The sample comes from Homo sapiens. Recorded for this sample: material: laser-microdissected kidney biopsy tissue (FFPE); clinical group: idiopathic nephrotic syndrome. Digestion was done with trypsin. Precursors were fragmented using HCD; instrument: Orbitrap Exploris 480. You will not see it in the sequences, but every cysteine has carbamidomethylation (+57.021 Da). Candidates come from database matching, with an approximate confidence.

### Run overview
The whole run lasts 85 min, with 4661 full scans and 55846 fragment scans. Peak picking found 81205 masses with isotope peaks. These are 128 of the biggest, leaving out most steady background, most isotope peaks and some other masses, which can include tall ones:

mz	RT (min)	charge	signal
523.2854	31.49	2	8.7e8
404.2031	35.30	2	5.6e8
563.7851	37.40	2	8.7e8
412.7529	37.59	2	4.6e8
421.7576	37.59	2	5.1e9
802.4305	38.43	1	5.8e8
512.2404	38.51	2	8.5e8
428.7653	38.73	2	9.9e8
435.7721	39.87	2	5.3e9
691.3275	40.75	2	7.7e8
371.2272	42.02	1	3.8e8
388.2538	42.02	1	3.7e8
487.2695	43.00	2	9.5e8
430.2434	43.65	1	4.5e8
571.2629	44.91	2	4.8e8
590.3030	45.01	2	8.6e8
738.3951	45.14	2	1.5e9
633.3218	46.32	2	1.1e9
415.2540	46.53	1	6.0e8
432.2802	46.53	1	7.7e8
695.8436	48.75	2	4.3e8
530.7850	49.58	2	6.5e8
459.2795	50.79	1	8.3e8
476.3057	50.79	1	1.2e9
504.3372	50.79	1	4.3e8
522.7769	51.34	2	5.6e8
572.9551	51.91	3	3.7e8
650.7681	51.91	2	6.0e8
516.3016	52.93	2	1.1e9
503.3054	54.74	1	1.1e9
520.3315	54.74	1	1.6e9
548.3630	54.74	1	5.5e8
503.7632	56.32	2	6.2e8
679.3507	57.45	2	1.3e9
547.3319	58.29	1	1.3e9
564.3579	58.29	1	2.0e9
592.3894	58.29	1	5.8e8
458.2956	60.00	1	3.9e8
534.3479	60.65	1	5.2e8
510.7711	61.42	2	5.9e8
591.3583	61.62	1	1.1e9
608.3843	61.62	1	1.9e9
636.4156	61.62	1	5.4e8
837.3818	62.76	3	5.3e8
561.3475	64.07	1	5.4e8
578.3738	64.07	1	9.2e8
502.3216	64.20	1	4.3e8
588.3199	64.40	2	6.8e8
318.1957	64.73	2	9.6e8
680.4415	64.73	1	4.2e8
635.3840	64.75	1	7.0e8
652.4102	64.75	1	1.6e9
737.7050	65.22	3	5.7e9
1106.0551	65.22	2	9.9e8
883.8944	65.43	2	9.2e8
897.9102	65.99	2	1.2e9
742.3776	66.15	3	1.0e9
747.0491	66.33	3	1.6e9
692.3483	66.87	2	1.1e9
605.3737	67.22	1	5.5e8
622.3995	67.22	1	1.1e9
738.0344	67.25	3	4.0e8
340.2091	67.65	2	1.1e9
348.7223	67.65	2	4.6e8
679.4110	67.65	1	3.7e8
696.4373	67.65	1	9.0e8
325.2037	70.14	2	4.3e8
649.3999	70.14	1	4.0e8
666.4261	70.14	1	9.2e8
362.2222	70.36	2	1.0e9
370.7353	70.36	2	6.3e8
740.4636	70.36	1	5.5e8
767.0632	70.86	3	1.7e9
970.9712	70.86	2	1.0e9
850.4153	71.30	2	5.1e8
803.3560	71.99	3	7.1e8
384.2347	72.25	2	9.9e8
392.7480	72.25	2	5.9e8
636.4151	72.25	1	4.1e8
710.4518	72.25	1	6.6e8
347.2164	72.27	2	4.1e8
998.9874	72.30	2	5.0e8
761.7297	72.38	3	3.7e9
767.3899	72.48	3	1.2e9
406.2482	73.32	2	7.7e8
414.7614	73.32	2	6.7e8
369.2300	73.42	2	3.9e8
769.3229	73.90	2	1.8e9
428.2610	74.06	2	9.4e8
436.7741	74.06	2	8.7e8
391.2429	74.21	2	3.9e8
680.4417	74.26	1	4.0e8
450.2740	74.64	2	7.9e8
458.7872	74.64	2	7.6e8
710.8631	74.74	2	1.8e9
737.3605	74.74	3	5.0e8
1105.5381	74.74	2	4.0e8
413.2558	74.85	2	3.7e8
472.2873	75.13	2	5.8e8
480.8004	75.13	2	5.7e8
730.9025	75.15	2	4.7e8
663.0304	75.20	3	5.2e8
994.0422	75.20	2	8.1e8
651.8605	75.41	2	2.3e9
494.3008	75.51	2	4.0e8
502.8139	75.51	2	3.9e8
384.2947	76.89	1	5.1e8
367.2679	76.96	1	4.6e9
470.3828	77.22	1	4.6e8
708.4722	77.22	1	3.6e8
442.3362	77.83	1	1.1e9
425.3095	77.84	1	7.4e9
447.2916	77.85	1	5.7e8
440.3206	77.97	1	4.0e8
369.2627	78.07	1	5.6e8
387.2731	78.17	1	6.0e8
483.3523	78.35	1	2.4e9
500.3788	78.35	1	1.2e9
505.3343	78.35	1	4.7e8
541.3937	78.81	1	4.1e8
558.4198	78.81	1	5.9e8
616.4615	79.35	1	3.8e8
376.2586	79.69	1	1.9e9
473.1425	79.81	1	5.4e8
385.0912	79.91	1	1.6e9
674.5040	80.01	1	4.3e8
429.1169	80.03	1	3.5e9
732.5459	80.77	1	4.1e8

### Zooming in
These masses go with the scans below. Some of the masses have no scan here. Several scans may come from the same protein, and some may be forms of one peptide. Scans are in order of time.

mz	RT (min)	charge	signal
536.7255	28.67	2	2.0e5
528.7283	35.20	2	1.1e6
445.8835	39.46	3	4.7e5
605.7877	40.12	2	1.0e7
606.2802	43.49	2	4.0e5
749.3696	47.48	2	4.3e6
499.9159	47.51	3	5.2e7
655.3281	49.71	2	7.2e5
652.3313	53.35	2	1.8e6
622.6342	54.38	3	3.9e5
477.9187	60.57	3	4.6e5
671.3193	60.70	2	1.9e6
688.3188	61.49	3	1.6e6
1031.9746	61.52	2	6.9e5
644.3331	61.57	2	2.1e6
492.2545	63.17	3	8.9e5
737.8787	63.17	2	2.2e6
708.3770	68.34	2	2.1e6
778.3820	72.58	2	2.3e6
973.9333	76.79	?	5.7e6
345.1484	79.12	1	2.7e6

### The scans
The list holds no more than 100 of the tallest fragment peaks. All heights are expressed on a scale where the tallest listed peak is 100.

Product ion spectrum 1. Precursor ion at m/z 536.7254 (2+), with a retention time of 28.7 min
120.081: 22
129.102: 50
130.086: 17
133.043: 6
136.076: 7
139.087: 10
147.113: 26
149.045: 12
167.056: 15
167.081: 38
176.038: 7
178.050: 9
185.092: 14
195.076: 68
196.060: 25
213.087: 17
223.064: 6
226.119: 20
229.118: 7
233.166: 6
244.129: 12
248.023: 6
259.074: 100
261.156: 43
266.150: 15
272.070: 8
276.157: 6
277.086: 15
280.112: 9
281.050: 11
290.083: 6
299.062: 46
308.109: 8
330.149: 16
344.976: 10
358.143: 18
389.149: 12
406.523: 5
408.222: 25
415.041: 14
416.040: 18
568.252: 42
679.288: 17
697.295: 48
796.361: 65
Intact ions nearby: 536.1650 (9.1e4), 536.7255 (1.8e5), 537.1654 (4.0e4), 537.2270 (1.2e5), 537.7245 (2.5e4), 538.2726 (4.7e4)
Best match: EM(ox)VECFNK
Confidence: very high, 99%
Next best: none found
Source protein: Delta(3,5)-Delta(2,4)-dienoyl-CoA isomerase, mitochondrial (ECH1, Q13011)
Annotated peaks: 120.081 (imm(F)); 129.102 (y1-H2O); 130.086 (y1-NH3); 133.043 (imm(C(cam))); 147.113 (y1); 213.087 (b2-CH4SO); 229.118 (internal VE); 244.129 (y2-NH3); 259.074 (b2-H2O); 261.156 (y2); 277.086 (b2); 358.143 (b3-H2O); 389.149 (internal VEC); 408.222 (y3); 568.252 (y4); 679.288 (y5-H2O); 697.295 (y5); 796.361 (y6)

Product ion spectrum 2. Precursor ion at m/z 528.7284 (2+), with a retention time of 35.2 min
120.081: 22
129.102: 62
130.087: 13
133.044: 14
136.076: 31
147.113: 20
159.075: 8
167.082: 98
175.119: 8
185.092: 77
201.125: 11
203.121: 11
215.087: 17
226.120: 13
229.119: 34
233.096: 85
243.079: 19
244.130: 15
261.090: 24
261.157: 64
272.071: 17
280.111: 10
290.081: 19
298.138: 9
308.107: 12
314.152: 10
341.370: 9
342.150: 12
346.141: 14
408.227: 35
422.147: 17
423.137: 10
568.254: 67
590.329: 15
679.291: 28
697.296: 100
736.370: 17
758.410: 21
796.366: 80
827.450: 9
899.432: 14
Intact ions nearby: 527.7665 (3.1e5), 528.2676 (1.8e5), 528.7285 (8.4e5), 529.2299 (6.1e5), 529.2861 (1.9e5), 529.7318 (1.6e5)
Compared with scan 1, the neutral mass is about 15.99 Da lighter. Recurring here: that scan's y1, y2, y3, y4, y5 and y6. Shifted by that mass: scan 1's b2 to 261.090.
Best match: EMVECFNK
Confidence: very high, 99%
Next best: none found
Source protein: Delta(3,5)-Delta(2,4)-dienoyl-CoA isomerase, mitochondrial (ECH1, Q13011)
Annotated peaks: 120.081 (imm(F)); 129.102 (y1-H2O); 130.087 (y1-NH3); 133.044 (imm(C(cam))); 147.113 (y1); 201.125 (internal VE-CO); 229.119 (internal VE); 233.096 (a2); 243.079 (b2-H2O); 244.130 (y2-NH3); 261.090 (b2); 261.157 (y2); 272.071 (internal EC-H2O); 280.111 (internal CF-CO); 290.081 (internal EC); 308.107 (internal CF); 342.150 (b3-H2O); 408.227 (y3); 422.147 (internal CFN); 568.254 (y4); 679.291 (y5-H2O); 697.296 (y5); 796.366 (y6)

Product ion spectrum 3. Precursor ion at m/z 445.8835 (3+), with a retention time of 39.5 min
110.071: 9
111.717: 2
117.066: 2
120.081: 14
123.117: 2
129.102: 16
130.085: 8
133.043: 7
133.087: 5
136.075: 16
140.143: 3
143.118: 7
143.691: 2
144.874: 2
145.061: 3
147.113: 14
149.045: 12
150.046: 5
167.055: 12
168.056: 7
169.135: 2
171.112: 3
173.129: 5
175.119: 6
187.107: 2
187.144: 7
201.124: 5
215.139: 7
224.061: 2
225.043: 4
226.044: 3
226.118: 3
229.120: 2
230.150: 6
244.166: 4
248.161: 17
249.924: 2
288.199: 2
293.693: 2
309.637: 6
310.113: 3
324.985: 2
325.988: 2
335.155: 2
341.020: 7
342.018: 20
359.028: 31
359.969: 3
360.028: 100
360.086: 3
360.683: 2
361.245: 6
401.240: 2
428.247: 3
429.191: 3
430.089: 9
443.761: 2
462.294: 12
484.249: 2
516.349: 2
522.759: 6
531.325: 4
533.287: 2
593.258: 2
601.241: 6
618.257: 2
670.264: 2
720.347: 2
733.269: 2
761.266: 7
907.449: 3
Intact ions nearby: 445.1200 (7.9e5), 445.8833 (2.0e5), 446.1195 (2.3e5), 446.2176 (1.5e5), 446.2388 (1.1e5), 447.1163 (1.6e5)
Best match: SGFHGDCLTLTK
Confidence: very high, 99%
Next best: none found
Source protein: Proteasome subunit beta type-1 (PSMB1, P20618)
Annotated peaks: 110.071 (imm(H)); 117.066 (a2); 120.081 (imm(F)); 129.102 (y1-H2O); 130.085 (y1-NH3); 133.043 (imm(C(cam))); 145.061 (b2); 147.113 (y1); 230.150 (y2-H2O); 248.161 (y2); 310.113 (internal HGD); 361.245 (y3); 429.191 (b4); 462.294 (y4); 522.759 (y9^2); 601.241 (b6); 733.269 (a7); 761.266 (b7); 907.449 (y8)

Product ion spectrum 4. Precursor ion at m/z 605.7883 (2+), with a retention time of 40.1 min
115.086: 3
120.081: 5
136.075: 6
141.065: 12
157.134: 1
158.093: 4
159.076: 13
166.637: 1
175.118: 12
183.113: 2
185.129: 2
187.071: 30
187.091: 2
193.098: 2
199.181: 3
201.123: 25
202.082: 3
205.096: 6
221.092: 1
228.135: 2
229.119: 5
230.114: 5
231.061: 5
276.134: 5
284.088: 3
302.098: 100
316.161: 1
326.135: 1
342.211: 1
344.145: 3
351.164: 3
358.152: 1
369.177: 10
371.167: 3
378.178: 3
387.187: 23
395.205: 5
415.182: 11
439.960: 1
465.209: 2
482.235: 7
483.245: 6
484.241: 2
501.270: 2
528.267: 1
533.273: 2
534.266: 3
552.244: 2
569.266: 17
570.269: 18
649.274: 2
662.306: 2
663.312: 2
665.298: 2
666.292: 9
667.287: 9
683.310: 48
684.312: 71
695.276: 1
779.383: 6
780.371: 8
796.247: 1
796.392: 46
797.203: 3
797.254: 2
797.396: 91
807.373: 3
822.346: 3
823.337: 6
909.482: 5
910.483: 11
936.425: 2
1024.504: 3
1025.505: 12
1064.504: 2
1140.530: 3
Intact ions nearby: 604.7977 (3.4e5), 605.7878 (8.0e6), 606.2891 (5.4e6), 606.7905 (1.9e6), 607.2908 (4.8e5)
Best match: ADDIINSSGYR
Confidence: very high, 99%
Next best: none found
Source protein: Acyl-coenzyme A synthetase ACSM2B, mitochondrial (ACSM2B, Q68CK6)
Annotated peaks: 136.075 (imm(Y)); 158.093 (y1-NH3); 159.076 (a2); 175.118 (y1); 187.071 (b2); 193.098 (internal GY-CO); 201.123 (internal DI-CO); 202.082 (internal NS); 221.092 (internal GY); 228.135 (internal IN); 229.119 (internal DI); 231.061 (internal DD); 276.134 (y5-H2O^2); 284.088 (b3-H2O); 302.098 (b3); 344.145 (internal DDI); 378.178 (y3-NH3); 387.187 (a4); 395.205 (y3); 415.182 (b4); 465.209 (y4-NH3); 482.235 (y4); 528.267 (b5); 552.244 (y5-NH3); 569.266 (y5); 570.269 (y10^2); 665.298 (y6-H2O); 683.310 (y6); 796.392 (y7); 909.482 (y8); 1024.504 (y9)

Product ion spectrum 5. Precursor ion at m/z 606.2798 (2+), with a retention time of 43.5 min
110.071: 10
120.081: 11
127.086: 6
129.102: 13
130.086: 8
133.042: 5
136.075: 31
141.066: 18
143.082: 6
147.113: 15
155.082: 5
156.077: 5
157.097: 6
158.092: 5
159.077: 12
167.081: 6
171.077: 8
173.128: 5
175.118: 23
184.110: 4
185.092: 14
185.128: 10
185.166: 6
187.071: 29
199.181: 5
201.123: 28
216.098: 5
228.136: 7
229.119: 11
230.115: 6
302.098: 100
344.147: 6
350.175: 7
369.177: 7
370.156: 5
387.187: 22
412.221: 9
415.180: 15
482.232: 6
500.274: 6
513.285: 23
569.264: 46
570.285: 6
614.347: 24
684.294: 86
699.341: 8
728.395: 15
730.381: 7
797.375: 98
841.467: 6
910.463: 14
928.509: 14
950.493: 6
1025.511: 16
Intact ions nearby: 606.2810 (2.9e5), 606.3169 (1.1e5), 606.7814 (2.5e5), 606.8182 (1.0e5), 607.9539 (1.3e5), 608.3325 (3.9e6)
Relative to scan 4, this peptide measures about 0.98 Da heavier. Shared peaks include scan 4's b2, b3, b4, y1, y4 and y5. Moved by the same mass: that scan's y6 to 684.294, y7 to 797.375, y8 to 910.463.
Best match: ADDIIN(deam)SSGYR
Confidence: very high, 99%
Next best: none found
Source protein: Acyl-coenzyme A synthetase ACSM2B, mitochondrial (ACSM2B, Q68CK6)
Annotated peaks: 136.075 (imm(Y)); 158.092 (y1-NH3); 159.077 (a2); 175.118 (y1); 187.071 (b2); 201.123 (internal DI-CO); 229.119 (internal DI); 302.098 (b3); 344.147 (internal DDI); 387.187 (a4); 415.180 (b4); 482.232 (y4); 569.264 (y5); 684.294 (y6); 797.375 (y7); 910.463 (y8)

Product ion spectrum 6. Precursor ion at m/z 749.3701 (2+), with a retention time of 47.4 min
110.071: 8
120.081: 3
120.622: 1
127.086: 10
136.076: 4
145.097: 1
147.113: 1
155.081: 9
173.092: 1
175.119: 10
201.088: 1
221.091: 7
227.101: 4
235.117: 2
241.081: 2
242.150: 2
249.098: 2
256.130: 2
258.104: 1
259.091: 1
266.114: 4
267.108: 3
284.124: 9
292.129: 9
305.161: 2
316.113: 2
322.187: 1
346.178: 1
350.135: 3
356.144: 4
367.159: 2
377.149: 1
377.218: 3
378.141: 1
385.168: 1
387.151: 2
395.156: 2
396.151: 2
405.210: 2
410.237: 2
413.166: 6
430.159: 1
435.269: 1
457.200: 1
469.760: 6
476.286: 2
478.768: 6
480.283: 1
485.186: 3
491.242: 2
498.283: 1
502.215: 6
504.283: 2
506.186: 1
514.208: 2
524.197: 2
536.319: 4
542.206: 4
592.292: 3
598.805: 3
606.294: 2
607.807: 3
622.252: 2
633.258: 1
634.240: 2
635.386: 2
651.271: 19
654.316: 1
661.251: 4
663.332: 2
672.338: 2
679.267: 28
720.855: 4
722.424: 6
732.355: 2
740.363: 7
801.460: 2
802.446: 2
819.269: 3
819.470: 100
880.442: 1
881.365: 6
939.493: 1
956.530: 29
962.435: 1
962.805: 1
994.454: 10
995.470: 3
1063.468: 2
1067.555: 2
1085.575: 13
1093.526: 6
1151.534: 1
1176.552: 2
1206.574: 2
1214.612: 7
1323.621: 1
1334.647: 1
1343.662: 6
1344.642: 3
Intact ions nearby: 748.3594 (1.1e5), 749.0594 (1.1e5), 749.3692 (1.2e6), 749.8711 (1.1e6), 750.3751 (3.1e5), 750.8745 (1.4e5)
Best match: GPEEEHPSVTLFR
Confidence: very high, 99%
Next best: none found
Source protein: Aminoacylase-1 (ACY1, Q03154)
Annotated peaks: 110.071 (imm(H)); 120.081 (imm(F)); 127.086 (a2); 155.081 (b2); 175.119 (y1); 227.101 (internal PE); 235.117 (internal HP); 241.081 (internal EE-H2O); 249.098 (internal EH-H2O); 256.130 (a3); 259.091 (internal EE); 266.114 (b3-H2O); 267.108 (internal EH); 284.124 (b3); 305.161 (y2-NH3); 322.187 (y2); 356.144 (internal PEE); 378.141 (internal EEH-H2O); 395.156 (b4-H2O); 396.151 (internal EEH); 410.237 (y7^2); 413.166 (b4); 435.269 (y3); 469.760 (y8-H2O^2); 478.768 (y8^2); 485.186 (internal PEEE); 524.197 (b5-H2O); 536.319 (y4); 542.206 (b5); 598.805 (y10-H2O^2); 607.807 (y10^2); 635.386 (y5); 651.271 (a6); 661.251 (b6-H2O); 663.332 (y11-H2O^2); 672.338 (y11^2); 679.267 (b6); 720.855 (y12^2); 722.424 (y6); 740.363 (precursor-H2O^2); 801.460 (y7-H2O); 802.446 (y7-NH3); 819.470 (y7); 939.493 (y8-NH3); 956.530 (y8); 1063.468 (b10); 1067.555 (y9-H2O); 1085.575 (y9); 1176.552 (b11); 1214.612 (y10); 1323.621 (b12); 1343.662 (y11)

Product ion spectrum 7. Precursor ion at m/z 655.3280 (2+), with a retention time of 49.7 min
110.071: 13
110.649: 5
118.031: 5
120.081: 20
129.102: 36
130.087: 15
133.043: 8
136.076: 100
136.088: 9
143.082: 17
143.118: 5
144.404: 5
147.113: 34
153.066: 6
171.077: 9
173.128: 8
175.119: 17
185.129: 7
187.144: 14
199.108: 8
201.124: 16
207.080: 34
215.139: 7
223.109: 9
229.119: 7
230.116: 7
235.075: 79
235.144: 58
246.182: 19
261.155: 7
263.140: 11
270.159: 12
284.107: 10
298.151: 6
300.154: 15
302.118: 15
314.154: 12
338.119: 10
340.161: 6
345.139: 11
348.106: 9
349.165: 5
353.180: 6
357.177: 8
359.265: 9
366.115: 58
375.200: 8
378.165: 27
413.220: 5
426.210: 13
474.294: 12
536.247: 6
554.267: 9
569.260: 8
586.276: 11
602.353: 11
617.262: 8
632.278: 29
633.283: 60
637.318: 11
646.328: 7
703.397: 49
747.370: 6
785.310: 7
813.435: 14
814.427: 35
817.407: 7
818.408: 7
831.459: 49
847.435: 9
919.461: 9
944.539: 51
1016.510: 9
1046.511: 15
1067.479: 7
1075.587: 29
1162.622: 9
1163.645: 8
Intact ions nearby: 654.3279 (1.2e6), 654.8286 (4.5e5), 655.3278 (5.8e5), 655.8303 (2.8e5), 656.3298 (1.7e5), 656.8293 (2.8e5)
Best match: M(ox)SMLQTQDLVK
Confidence: very high, 99%
Next best: none found
Source protein: Delta(3,5)-Delta(2,4)-dienoyl-CoA isomerase, mitochondrial (ECH1, Q13011)
Annotated peaks: 129.102 (y1-H2O); 130.087 (y1-NH3); 147.113 (y1); 171.077 (b2-CH4SO); 207.080 (a2); 235.075 (b2); 246.182 (y2); 302.118 (b3-CH4SO); 338.119 (a3); 345.139 (internal TQD); 348.106 (b3-H2O); 357.177 (internal QDL); 359.265 (y3); 366.115 (b3); 474.294 (y4); 602.353 (y5); 646.328 (precursor-H2O^2); 703.397 (y6); 814.427 (y7-NH3); 831.459 (y7); 944.539 (y8); 1075.587 (y9); 1162.622 (y10)

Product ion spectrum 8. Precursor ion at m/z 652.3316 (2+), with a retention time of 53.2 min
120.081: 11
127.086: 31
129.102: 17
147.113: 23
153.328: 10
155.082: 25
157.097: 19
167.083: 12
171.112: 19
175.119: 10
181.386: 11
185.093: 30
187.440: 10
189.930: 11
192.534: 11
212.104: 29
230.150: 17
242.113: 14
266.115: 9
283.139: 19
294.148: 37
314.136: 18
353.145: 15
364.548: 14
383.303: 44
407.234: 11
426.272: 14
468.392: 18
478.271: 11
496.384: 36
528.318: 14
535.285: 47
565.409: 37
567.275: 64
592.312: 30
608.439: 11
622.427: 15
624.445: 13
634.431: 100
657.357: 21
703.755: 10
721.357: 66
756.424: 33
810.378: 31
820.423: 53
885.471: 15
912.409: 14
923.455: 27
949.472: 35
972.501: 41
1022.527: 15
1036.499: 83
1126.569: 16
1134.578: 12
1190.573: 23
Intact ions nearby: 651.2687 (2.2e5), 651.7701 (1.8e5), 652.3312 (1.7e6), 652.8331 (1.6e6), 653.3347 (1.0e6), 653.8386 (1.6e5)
Best match: IGPSEVENALM(ox)K
Confidence: very high, 99%
Next best: none found
Source protein: Acyl-coenzyme A synthetase ACSM2B, mitochondrial (ACSM2B, Q68CK6)
Annotated peaks: 129.102 (y1-H2O); 147.113 (y1); 171.112 (b2); 230.150 (y2-CH4SO); 242.113 (internal GPS); 294.148 (y2); 314.136 (internal PSE); 407.234 (y3); 478.271 (y4); 528.318 (y5-CH4SO); 567.275 (y10^2); 592.312 (y5); 657.357 (y6-CH4SO); 721.357 (y6); 756.424 (y7-CH4SO); 820.423 (y7); 885.471 (y8-CH4SO); 949.472 (y8); 972.501 (y9-CH4SO); 1036.499 (y9); 1126.569 (y11-CH4SO); 1190.573 (y11)

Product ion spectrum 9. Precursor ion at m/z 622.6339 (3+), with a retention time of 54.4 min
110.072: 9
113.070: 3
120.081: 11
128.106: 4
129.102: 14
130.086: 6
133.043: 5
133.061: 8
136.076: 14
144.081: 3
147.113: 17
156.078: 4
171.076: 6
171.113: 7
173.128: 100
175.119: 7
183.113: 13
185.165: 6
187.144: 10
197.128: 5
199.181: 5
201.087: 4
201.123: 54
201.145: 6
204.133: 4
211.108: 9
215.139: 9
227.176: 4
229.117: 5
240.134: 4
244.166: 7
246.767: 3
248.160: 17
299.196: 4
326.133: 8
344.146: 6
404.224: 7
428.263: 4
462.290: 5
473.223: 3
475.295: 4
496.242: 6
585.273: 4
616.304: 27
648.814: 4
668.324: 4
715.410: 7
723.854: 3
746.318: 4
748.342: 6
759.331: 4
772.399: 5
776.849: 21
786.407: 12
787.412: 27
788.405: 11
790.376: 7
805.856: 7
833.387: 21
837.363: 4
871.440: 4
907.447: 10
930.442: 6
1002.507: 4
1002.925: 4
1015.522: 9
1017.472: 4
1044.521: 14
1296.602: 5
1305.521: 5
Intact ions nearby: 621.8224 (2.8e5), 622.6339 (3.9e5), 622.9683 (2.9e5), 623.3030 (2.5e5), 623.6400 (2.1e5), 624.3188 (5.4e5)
Compared with scan 3, the neutral mass is about 530.25 Da heavier. Recurring here: that scan's y1, y2, y4 and y8.
Best match: TVIGCSGFHGDCLTLTK
Confidence: very high, 99%
Next best: none found
Source protein: Proteasome subunit beta type-1 (PSMB1, P20618)
Annotated peaks: 110.072 (imm(H)); 120.081 (imm(F)); 129.102 (y1-H2O); 130.086 (y1-NH3); 133.043 (imm(C(cam))); 147.113 (y1); 171.113 (internal IG); 173.128 (a2); 183.113 (b2-H2O); 187.144 (internal LT-CO); 197.128 (internal LT-H2O); 201.123 (b2); 215.139 (internal LT); 248.160 (y2); 462.290 (y4); 616.304 (y11-NH3^2); 668.324 (y12^2); 748.342 (y13^2); 776.849 (y14^2); 833.387 (y15^2); 907.447 (y8); 1044.521 (y9)

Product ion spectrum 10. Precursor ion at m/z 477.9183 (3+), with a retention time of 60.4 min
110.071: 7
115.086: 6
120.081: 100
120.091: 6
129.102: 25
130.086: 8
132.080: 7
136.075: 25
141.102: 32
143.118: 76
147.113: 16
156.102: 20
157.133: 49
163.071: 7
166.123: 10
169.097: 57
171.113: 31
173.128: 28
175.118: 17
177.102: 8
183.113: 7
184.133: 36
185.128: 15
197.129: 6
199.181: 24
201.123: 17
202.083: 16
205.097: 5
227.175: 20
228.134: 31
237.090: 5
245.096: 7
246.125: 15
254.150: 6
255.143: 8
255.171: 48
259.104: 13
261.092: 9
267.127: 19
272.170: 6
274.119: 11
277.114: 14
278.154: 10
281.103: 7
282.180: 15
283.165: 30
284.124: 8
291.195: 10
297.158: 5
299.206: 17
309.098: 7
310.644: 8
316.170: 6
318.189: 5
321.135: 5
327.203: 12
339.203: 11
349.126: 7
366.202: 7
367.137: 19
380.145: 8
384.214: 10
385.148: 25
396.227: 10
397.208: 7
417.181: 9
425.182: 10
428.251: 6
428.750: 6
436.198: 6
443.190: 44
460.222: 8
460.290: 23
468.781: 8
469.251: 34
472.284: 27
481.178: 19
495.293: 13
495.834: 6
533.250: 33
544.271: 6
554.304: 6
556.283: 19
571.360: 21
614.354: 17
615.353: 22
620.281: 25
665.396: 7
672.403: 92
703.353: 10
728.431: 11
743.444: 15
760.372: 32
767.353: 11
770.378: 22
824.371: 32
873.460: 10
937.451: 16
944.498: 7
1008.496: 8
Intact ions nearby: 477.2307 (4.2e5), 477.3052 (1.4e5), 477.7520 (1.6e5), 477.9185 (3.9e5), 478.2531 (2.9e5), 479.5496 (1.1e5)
Best match: AVGVPALGFSPM(ox)NR
Confidence: very high, 99%
Next best: none found
Source protein: Aminoacylase-1 (ACY1, Q03154)
Annotated peaks: 120.081 (imm(F)); 143.118 (a2); 171.113 (b2); 175.118 (y1); 228.134 (b3); 254.150 (internal GVP); 267.127 (y4^2); 282.180 (internal PAL); 299.206 (a4); 310.644 (y5^2); 327.203 (b4); 339.203 (internal PALG); 436.198 (y3); 460.222 (y8-H2O^2); 469.251 (y4-CH4SO); 495.293 (b6); 533.250 (y4); 544.271 (y10-H2O^2); 556.283 (y5-CH4SO); 620.281 (y5); 665.396 (b8); 703.353 (y6-CH4SO); 760.372 (y7-CH4SO); 767.353 (y6); 824.371 (y7); 873.460 (y8-CH4SO); 937.451 (y8); 944.498 (y9-CH4SO); 1008.496 (y9)

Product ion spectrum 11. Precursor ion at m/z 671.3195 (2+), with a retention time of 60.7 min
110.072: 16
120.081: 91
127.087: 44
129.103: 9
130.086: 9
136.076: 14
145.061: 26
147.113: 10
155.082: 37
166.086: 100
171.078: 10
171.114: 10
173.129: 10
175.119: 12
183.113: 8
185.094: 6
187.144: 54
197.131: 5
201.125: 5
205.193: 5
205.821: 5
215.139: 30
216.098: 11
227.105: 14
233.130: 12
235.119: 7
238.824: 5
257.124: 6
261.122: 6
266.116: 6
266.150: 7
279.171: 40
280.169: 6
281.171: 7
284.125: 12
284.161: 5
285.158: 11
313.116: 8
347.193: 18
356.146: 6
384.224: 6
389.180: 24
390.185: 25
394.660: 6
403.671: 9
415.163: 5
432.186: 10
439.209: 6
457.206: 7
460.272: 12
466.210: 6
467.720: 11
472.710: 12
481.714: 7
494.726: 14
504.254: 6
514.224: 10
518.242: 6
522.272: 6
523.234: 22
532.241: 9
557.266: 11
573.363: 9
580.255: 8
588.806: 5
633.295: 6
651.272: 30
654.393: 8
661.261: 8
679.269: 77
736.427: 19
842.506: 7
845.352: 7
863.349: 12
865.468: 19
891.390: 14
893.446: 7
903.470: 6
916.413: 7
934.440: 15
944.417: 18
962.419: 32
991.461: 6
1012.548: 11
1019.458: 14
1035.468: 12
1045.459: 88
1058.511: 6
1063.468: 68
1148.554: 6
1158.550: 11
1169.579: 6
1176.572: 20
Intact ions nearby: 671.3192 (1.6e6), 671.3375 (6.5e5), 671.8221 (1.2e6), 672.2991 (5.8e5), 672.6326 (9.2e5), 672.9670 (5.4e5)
Compared with scan 6, the neutral mass is about 156.10 Da lighter. Shared peaks include scan 6's b2, b3, b6 and b10. Moved by the same mass: that scan's y2 to 166.086 (y1 here), y3 to 279.171 (y2 here), y10 to 1058.511 (y9 here).
Best match: GPEEEHPSVTLF
Confidence: very high, 99%
Next best: none found
Source protein: Aminoacylase-1 (ACY1, Q03154)
Annotated peaks: 110.072 (imm(H)); 120.081 (imm(F)); 127.087 (a2); 155.082 (b2); 166.086 (y1); 173.129 (internal VT-CO); 183.113 (internal VT-H2O); 185.094 (internal PS); 187.144 (internal TL-CO); 201.125 (internal VT); 215.139 (internal TL); 227.105 (internal PE); 235.119 (internal HP); 266.116 (b3-H2O); 266.150 (internal PSV-H2O); 279.171 (y2); 284.125 (b3); 284.161 (internal PSV); 356.146 (internal PEE); 432.186 (b8^2); 472.710 (b9-H2O^2); 481.714 (b9^2); 523.234 (b10-H2O^2); 532.241 (b10^2); 651.272 (a6); 661.261 (b6-H2O); 679.269 (b6); 845.352 (b8-H2O); 863.349 (b8); 944.417 (b9-H2O); 962.419 (b9); 1035.468 (a10); 1045.459 (b10-H2O); 1058.511 (y9); 1063.468 (b10); 1158.550 (b11-H2O)

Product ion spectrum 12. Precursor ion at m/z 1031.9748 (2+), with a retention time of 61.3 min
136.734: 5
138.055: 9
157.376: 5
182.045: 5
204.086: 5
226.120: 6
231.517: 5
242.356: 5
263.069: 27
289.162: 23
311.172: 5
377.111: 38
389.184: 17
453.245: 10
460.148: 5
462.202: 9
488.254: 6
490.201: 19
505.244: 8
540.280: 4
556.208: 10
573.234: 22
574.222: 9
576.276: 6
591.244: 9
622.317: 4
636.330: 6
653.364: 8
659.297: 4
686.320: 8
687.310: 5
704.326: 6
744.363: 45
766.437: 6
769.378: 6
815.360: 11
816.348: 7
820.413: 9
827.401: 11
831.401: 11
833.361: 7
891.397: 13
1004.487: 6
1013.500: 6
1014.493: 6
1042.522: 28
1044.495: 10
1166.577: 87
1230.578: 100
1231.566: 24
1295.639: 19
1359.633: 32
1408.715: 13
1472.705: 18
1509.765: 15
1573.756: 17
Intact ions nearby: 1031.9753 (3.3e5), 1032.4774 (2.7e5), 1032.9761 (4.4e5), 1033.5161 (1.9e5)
Best match: DM(ox)NLTLEPEIM(ox)PAATDNR
Confidence: very high, 99%
Next best: none found
Source protein: Aminoacylase-1 (ACY1, Q03154)
Annotated peaks: 263.069 (b2); 289.162 (y2); 377.111 (b3); 462.202 (a4); 490.201 (b4); 505.244 (y4); 573.234 (b5-H2O); 574.222 (b5-NH3); 576.276 (y5); 591.244 (b5); 686.320 (b6-H2O); 687.310 (b6-NH3); 704.326 (b6); 744.363 (y7); 769.378 (b7-CH4SO); 815.360 (b7-H2O); 816.348 (b7-NH3); 827.401 (y8-CH4SO); 833.361 (b7); 891.397 (y8); 1004.487 (y9); 1166.577 (y11-CH4SO); 1230.578 (y11); 1359.633 (y12); 1408.715 (y13-CH4SO); 1472.705 (y13); 1573.756 (y14)

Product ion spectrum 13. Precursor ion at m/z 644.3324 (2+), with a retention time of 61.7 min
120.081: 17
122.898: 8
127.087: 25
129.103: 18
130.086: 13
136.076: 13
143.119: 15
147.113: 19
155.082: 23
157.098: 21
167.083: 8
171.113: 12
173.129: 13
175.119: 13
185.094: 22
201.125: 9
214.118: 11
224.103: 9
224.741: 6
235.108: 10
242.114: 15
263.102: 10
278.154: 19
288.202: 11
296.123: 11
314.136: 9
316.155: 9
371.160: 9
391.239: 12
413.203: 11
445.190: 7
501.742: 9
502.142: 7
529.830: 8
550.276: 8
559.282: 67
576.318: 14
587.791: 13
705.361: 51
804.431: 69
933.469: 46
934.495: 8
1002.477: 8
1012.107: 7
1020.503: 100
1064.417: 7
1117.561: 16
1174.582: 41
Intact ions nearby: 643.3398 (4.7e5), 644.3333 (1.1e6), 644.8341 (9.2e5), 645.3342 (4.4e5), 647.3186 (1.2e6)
Compared with scan 8, the neutral mass is about 16.00 Da lighter. Recurring here: scan 8's b2 and y1. Moved by the same mass: that scan's y2 to 278.154, y3 to 391.239, y5 to 576.318, y6 to 705.361, y7 to 804.431.
Best match: IGPSEVENALMK
Confidence: very high, 99%
Next best: none found
Source protein: Acyl-coenzyme A synthetase ACSM2B, mitochondrial (ACSM2B, Q68CK6)
Annotated peaks: 127.087 (internal GP-CO); 129.103 (y1-H2O); 130.086 (y1-NH3); 143.119 (a2); 147.113 (y1); 155.082 (internal GP); 157.098 (internal PS-CO); 167.083 (internal PS-H2O); 171.113 (b2); 185.094 (internal PS); 224.103 (internal GPS-H2O); 242.114 (internal GPS); 278.154 (y2); 296.123 (internal PSE-H2O); 314.136 (internal PSE); 371.160 (internal GPSE); 391.239 (y3); 413.203 (internal PSEV); 445.190 (internal SEVE); 550.276 (y10-H2O^2); 559.282 (y10^2); 576.318 (y5); 587.791 (y11^2); 705.361 (y6); 804.431 (y7); 933.469 (y8); 1020.503 (y9); 1117.561 (y10); 1174.582 (y11)

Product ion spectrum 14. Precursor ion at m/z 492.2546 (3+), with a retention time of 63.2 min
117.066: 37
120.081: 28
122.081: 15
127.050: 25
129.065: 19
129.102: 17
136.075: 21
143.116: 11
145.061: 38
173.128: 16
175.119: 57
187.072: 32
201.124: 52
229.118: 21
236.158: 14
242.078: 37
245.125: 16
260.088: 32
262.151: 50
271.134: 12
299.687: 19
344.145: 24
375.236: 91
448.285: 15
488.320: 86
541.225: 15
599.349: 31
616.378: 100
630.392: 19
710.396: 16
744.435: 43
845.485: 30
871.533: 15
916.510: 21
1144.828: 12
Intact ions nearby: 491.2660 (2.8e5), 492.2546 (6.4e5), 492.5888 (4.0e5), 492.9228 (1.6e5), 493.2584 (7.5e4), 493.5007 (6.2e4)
Best match: GSDLDAATQQLLSR
Confidence: very high, 99%
Next best: none found
Source protein: ATP synthase F(1) complex subunit alpha, mitochondrial (ATP5F1A, P25705)
Annotated peaks: 117.066 (a2); 127.050 (b2-H2O); 145.061 (b2); 173.128 (internal LS-CO); 175.119 (y1); 187.072 (internal DA); 201.124 (internal LS); 229.118 (internal DL); 242.078 (b3-H2O); 245.125 (y2-NH3); 260.088 (b3); 262.151 (y2); 299.687 (y5-H2O^2); 344.145 (internal DLD); 375.236 (y3); 488.320 (y4); 541.225 (b6-H2O); 599.349 (y5-NH3); 616.378 (y5); 744.435 (y6); 845.485 (y7)

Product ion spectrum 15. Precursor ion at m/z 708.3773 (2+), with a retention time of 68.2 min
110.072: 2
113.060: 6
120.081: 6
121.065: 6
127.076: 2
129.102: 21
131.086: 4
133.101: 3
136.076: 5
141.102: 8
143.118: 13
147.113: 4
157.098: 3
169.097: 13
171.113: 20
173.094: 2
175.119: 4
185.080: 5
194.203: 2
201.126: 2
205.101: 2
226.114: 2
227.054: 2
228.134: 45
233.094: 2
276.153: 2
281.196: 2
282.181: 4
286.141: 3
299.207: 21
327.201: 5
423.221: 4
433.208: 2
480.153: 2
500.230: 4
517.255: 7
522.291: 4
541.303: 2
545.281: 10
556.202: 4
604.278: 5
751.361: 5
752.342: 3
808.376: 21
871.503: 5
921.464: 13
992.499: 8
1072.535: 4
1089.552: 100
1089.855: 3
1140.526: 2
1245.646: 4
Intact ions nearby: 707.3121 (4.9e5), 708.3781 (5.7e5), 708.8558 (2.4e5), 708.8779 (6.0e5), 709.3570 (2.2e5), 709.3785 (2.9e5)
Relative to scan 10, the neutral mass is about 15.99 Da lighter. Recurring here: scan 10's b2, b3, b4 and y1. Moved by the same mass: that scan's y4 to 517.255, y5 to 604.278, y6 to 751.361, y7 to 808.376, y8 to 921.464.
Best match: AVGVPALGFSPMNR
Confidence: very high, 99%
Next best: none found
Source protein: Aminoacylase-1 (ACY1, Q03154)
Annotated peaks: 120.081 (imm(F)); 129.102 (internal VG-CO); 141.102 (internal PA-CO); 143.118 (a2); 157.098 (internal VG); 169.097 (internal PA); 171.113 (b2); 175.119 (y1); 228.134 (b3); 282.181 (internal PAL); 299.207 (a4); 327.201 (b4); 500.230 (y4-NH3); 517.255 (y4); 545.281 (y10^2); 604.278 (y5); 751.361 (y6); 808.376 (y7); 921.464 (y8); 992.499 (y9); 1072.535 (y10-NH3); 1089.552 (y10); 1245.646 (y12)

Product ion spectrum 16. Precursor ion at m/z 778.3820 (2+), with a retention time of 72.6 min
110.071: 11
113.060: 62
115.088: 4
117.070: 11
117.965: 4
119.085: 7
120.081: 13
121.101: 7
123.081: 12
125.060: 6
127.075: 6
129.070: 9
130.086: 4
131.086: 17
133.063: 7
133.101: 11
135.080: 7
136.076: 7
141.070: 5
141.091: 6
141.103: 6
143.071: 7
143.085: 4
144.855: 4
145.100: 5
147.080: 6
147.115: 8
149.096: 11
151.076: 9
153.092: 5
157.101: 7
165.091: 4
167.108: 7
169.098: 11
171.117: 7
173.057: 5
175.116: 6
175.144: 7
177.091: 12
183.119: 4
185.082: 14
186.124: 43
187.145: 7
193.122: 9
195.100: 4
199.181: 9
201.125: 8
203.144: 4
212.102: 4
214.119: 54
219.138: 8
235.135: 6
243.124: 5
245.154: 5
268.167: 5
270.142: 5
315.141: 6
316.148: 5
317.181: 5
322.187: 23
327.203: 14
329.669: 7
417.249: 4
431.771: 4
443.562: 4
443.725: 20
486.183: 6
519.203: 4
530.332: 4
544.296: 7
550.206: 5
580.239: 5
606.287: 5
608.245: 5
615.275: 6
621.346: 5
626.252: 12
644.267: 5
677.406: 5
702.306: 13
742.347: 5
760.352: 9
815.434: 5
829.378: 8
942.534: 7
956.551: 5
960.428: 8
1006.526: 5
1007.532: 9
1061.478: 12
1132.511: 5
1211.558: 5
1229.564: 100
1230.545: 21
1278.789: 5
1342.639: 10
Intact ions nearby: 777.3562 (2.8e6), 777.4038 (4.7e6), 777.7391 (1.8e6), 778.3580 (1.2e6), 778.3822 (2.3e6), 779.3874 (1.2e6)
Best match: NVIPATMSASFDFR
Confidence: very high, 99%
Next best: none found
Source protein: Aminoacylase-1 (ACY1, Q03154)
Annotated peaks: 120.081 (imm(F)); 175.116 (y1); 186.124 (a2); 214.119 (b2); 322.187 (y2); 327.203 (b3); 606.287 (y11-H2O^2); 615.275 (y11^2); 742.347 (y6); 829.378 (y7); 960.428 (y8); 1061.478 (y9); 1132.511 (y10); 1211.558 (y11-H2O); 1229.564 (y11); 1342.639 (y12)

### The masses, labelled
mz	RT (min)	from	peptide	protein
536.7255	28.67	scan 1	EM(ox)VECFNK	ECH1
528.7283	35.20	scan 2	EMVECFNK	ECH1
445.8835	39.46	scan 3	SGFHGDCLTLTK	PSMB1
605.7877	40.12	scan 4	ADDIINSSGYR	ACSM2B
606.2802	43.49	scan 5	ADDIIN(deam)SSGYR	ACSM2B
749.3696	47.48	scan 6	GPEEEHPSVTLFR	ACY1
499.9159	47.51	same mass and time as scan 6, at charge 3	GPEEEHPSVTLFR	ACY1
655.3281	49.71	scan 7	M(ox)SMLQTQDLVK	ECH1
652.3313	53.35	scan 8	IGPSEVENALM(ox)K	ACSM2B
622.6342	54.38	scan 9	TVIGCSGFHGDCLTLTK	PSMB1
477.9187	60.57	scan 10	AVGVPALGFSPM(ox)NR	ACY1
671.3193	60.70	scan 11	GPEEEHPSVTLF	ACY1
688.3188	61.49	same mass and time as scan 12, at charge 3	DM(ox)NLTLEPEIM(ox)PAATDNR	ACY1
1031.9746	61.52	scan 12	DM(ox)NLTLEPEIM(ox)PAATDNR	ACY1
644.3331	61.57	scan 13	IGPSEVENALMK	ACSM2B
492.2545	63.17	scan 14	GSDLDAATQQLLSR	ATP5F1A
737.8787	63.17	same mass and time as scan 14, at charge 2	GSDLDAATQQLLSR	ATP5F1A
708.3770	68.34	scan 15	AVGVPALGFSPMNR	ACY1
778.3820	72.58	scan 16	NVIPATMSASFDFR	ACY1
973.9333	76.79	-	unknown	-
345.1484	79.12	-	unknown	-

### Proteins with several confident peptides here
- Scans 1, 2 and 7: 2 peptides of Delta(3,5)-Delta(2,4)-dienoyl-CoA isomerase, mitochondrial (ECH1, Q13011). These scans cover residues 88-95 and 299-309 of its 328 residues.
- Scans 3 and 9: 2 peptides of Proteasome subunit beta type-1 (PSMB1, P20618). These scans cover residues 78-94 of its 241 residues.
- Scans 4, 5, 8 and 13: 2 peptides of Acyl-coenzyme A synthetase ACSM2B, mitochondrial (ACSM2B, Q68CK6). These scans cover residues 462-484 of its 577 residues.
- Scans 6, 10, 11, 12, 15 and 16: 5 peptides of Aminoacylase-1 (ACY1, Q03154). These scans cover residues 5-17, 263-276, 333-350 and 354-367 of its 408 residues.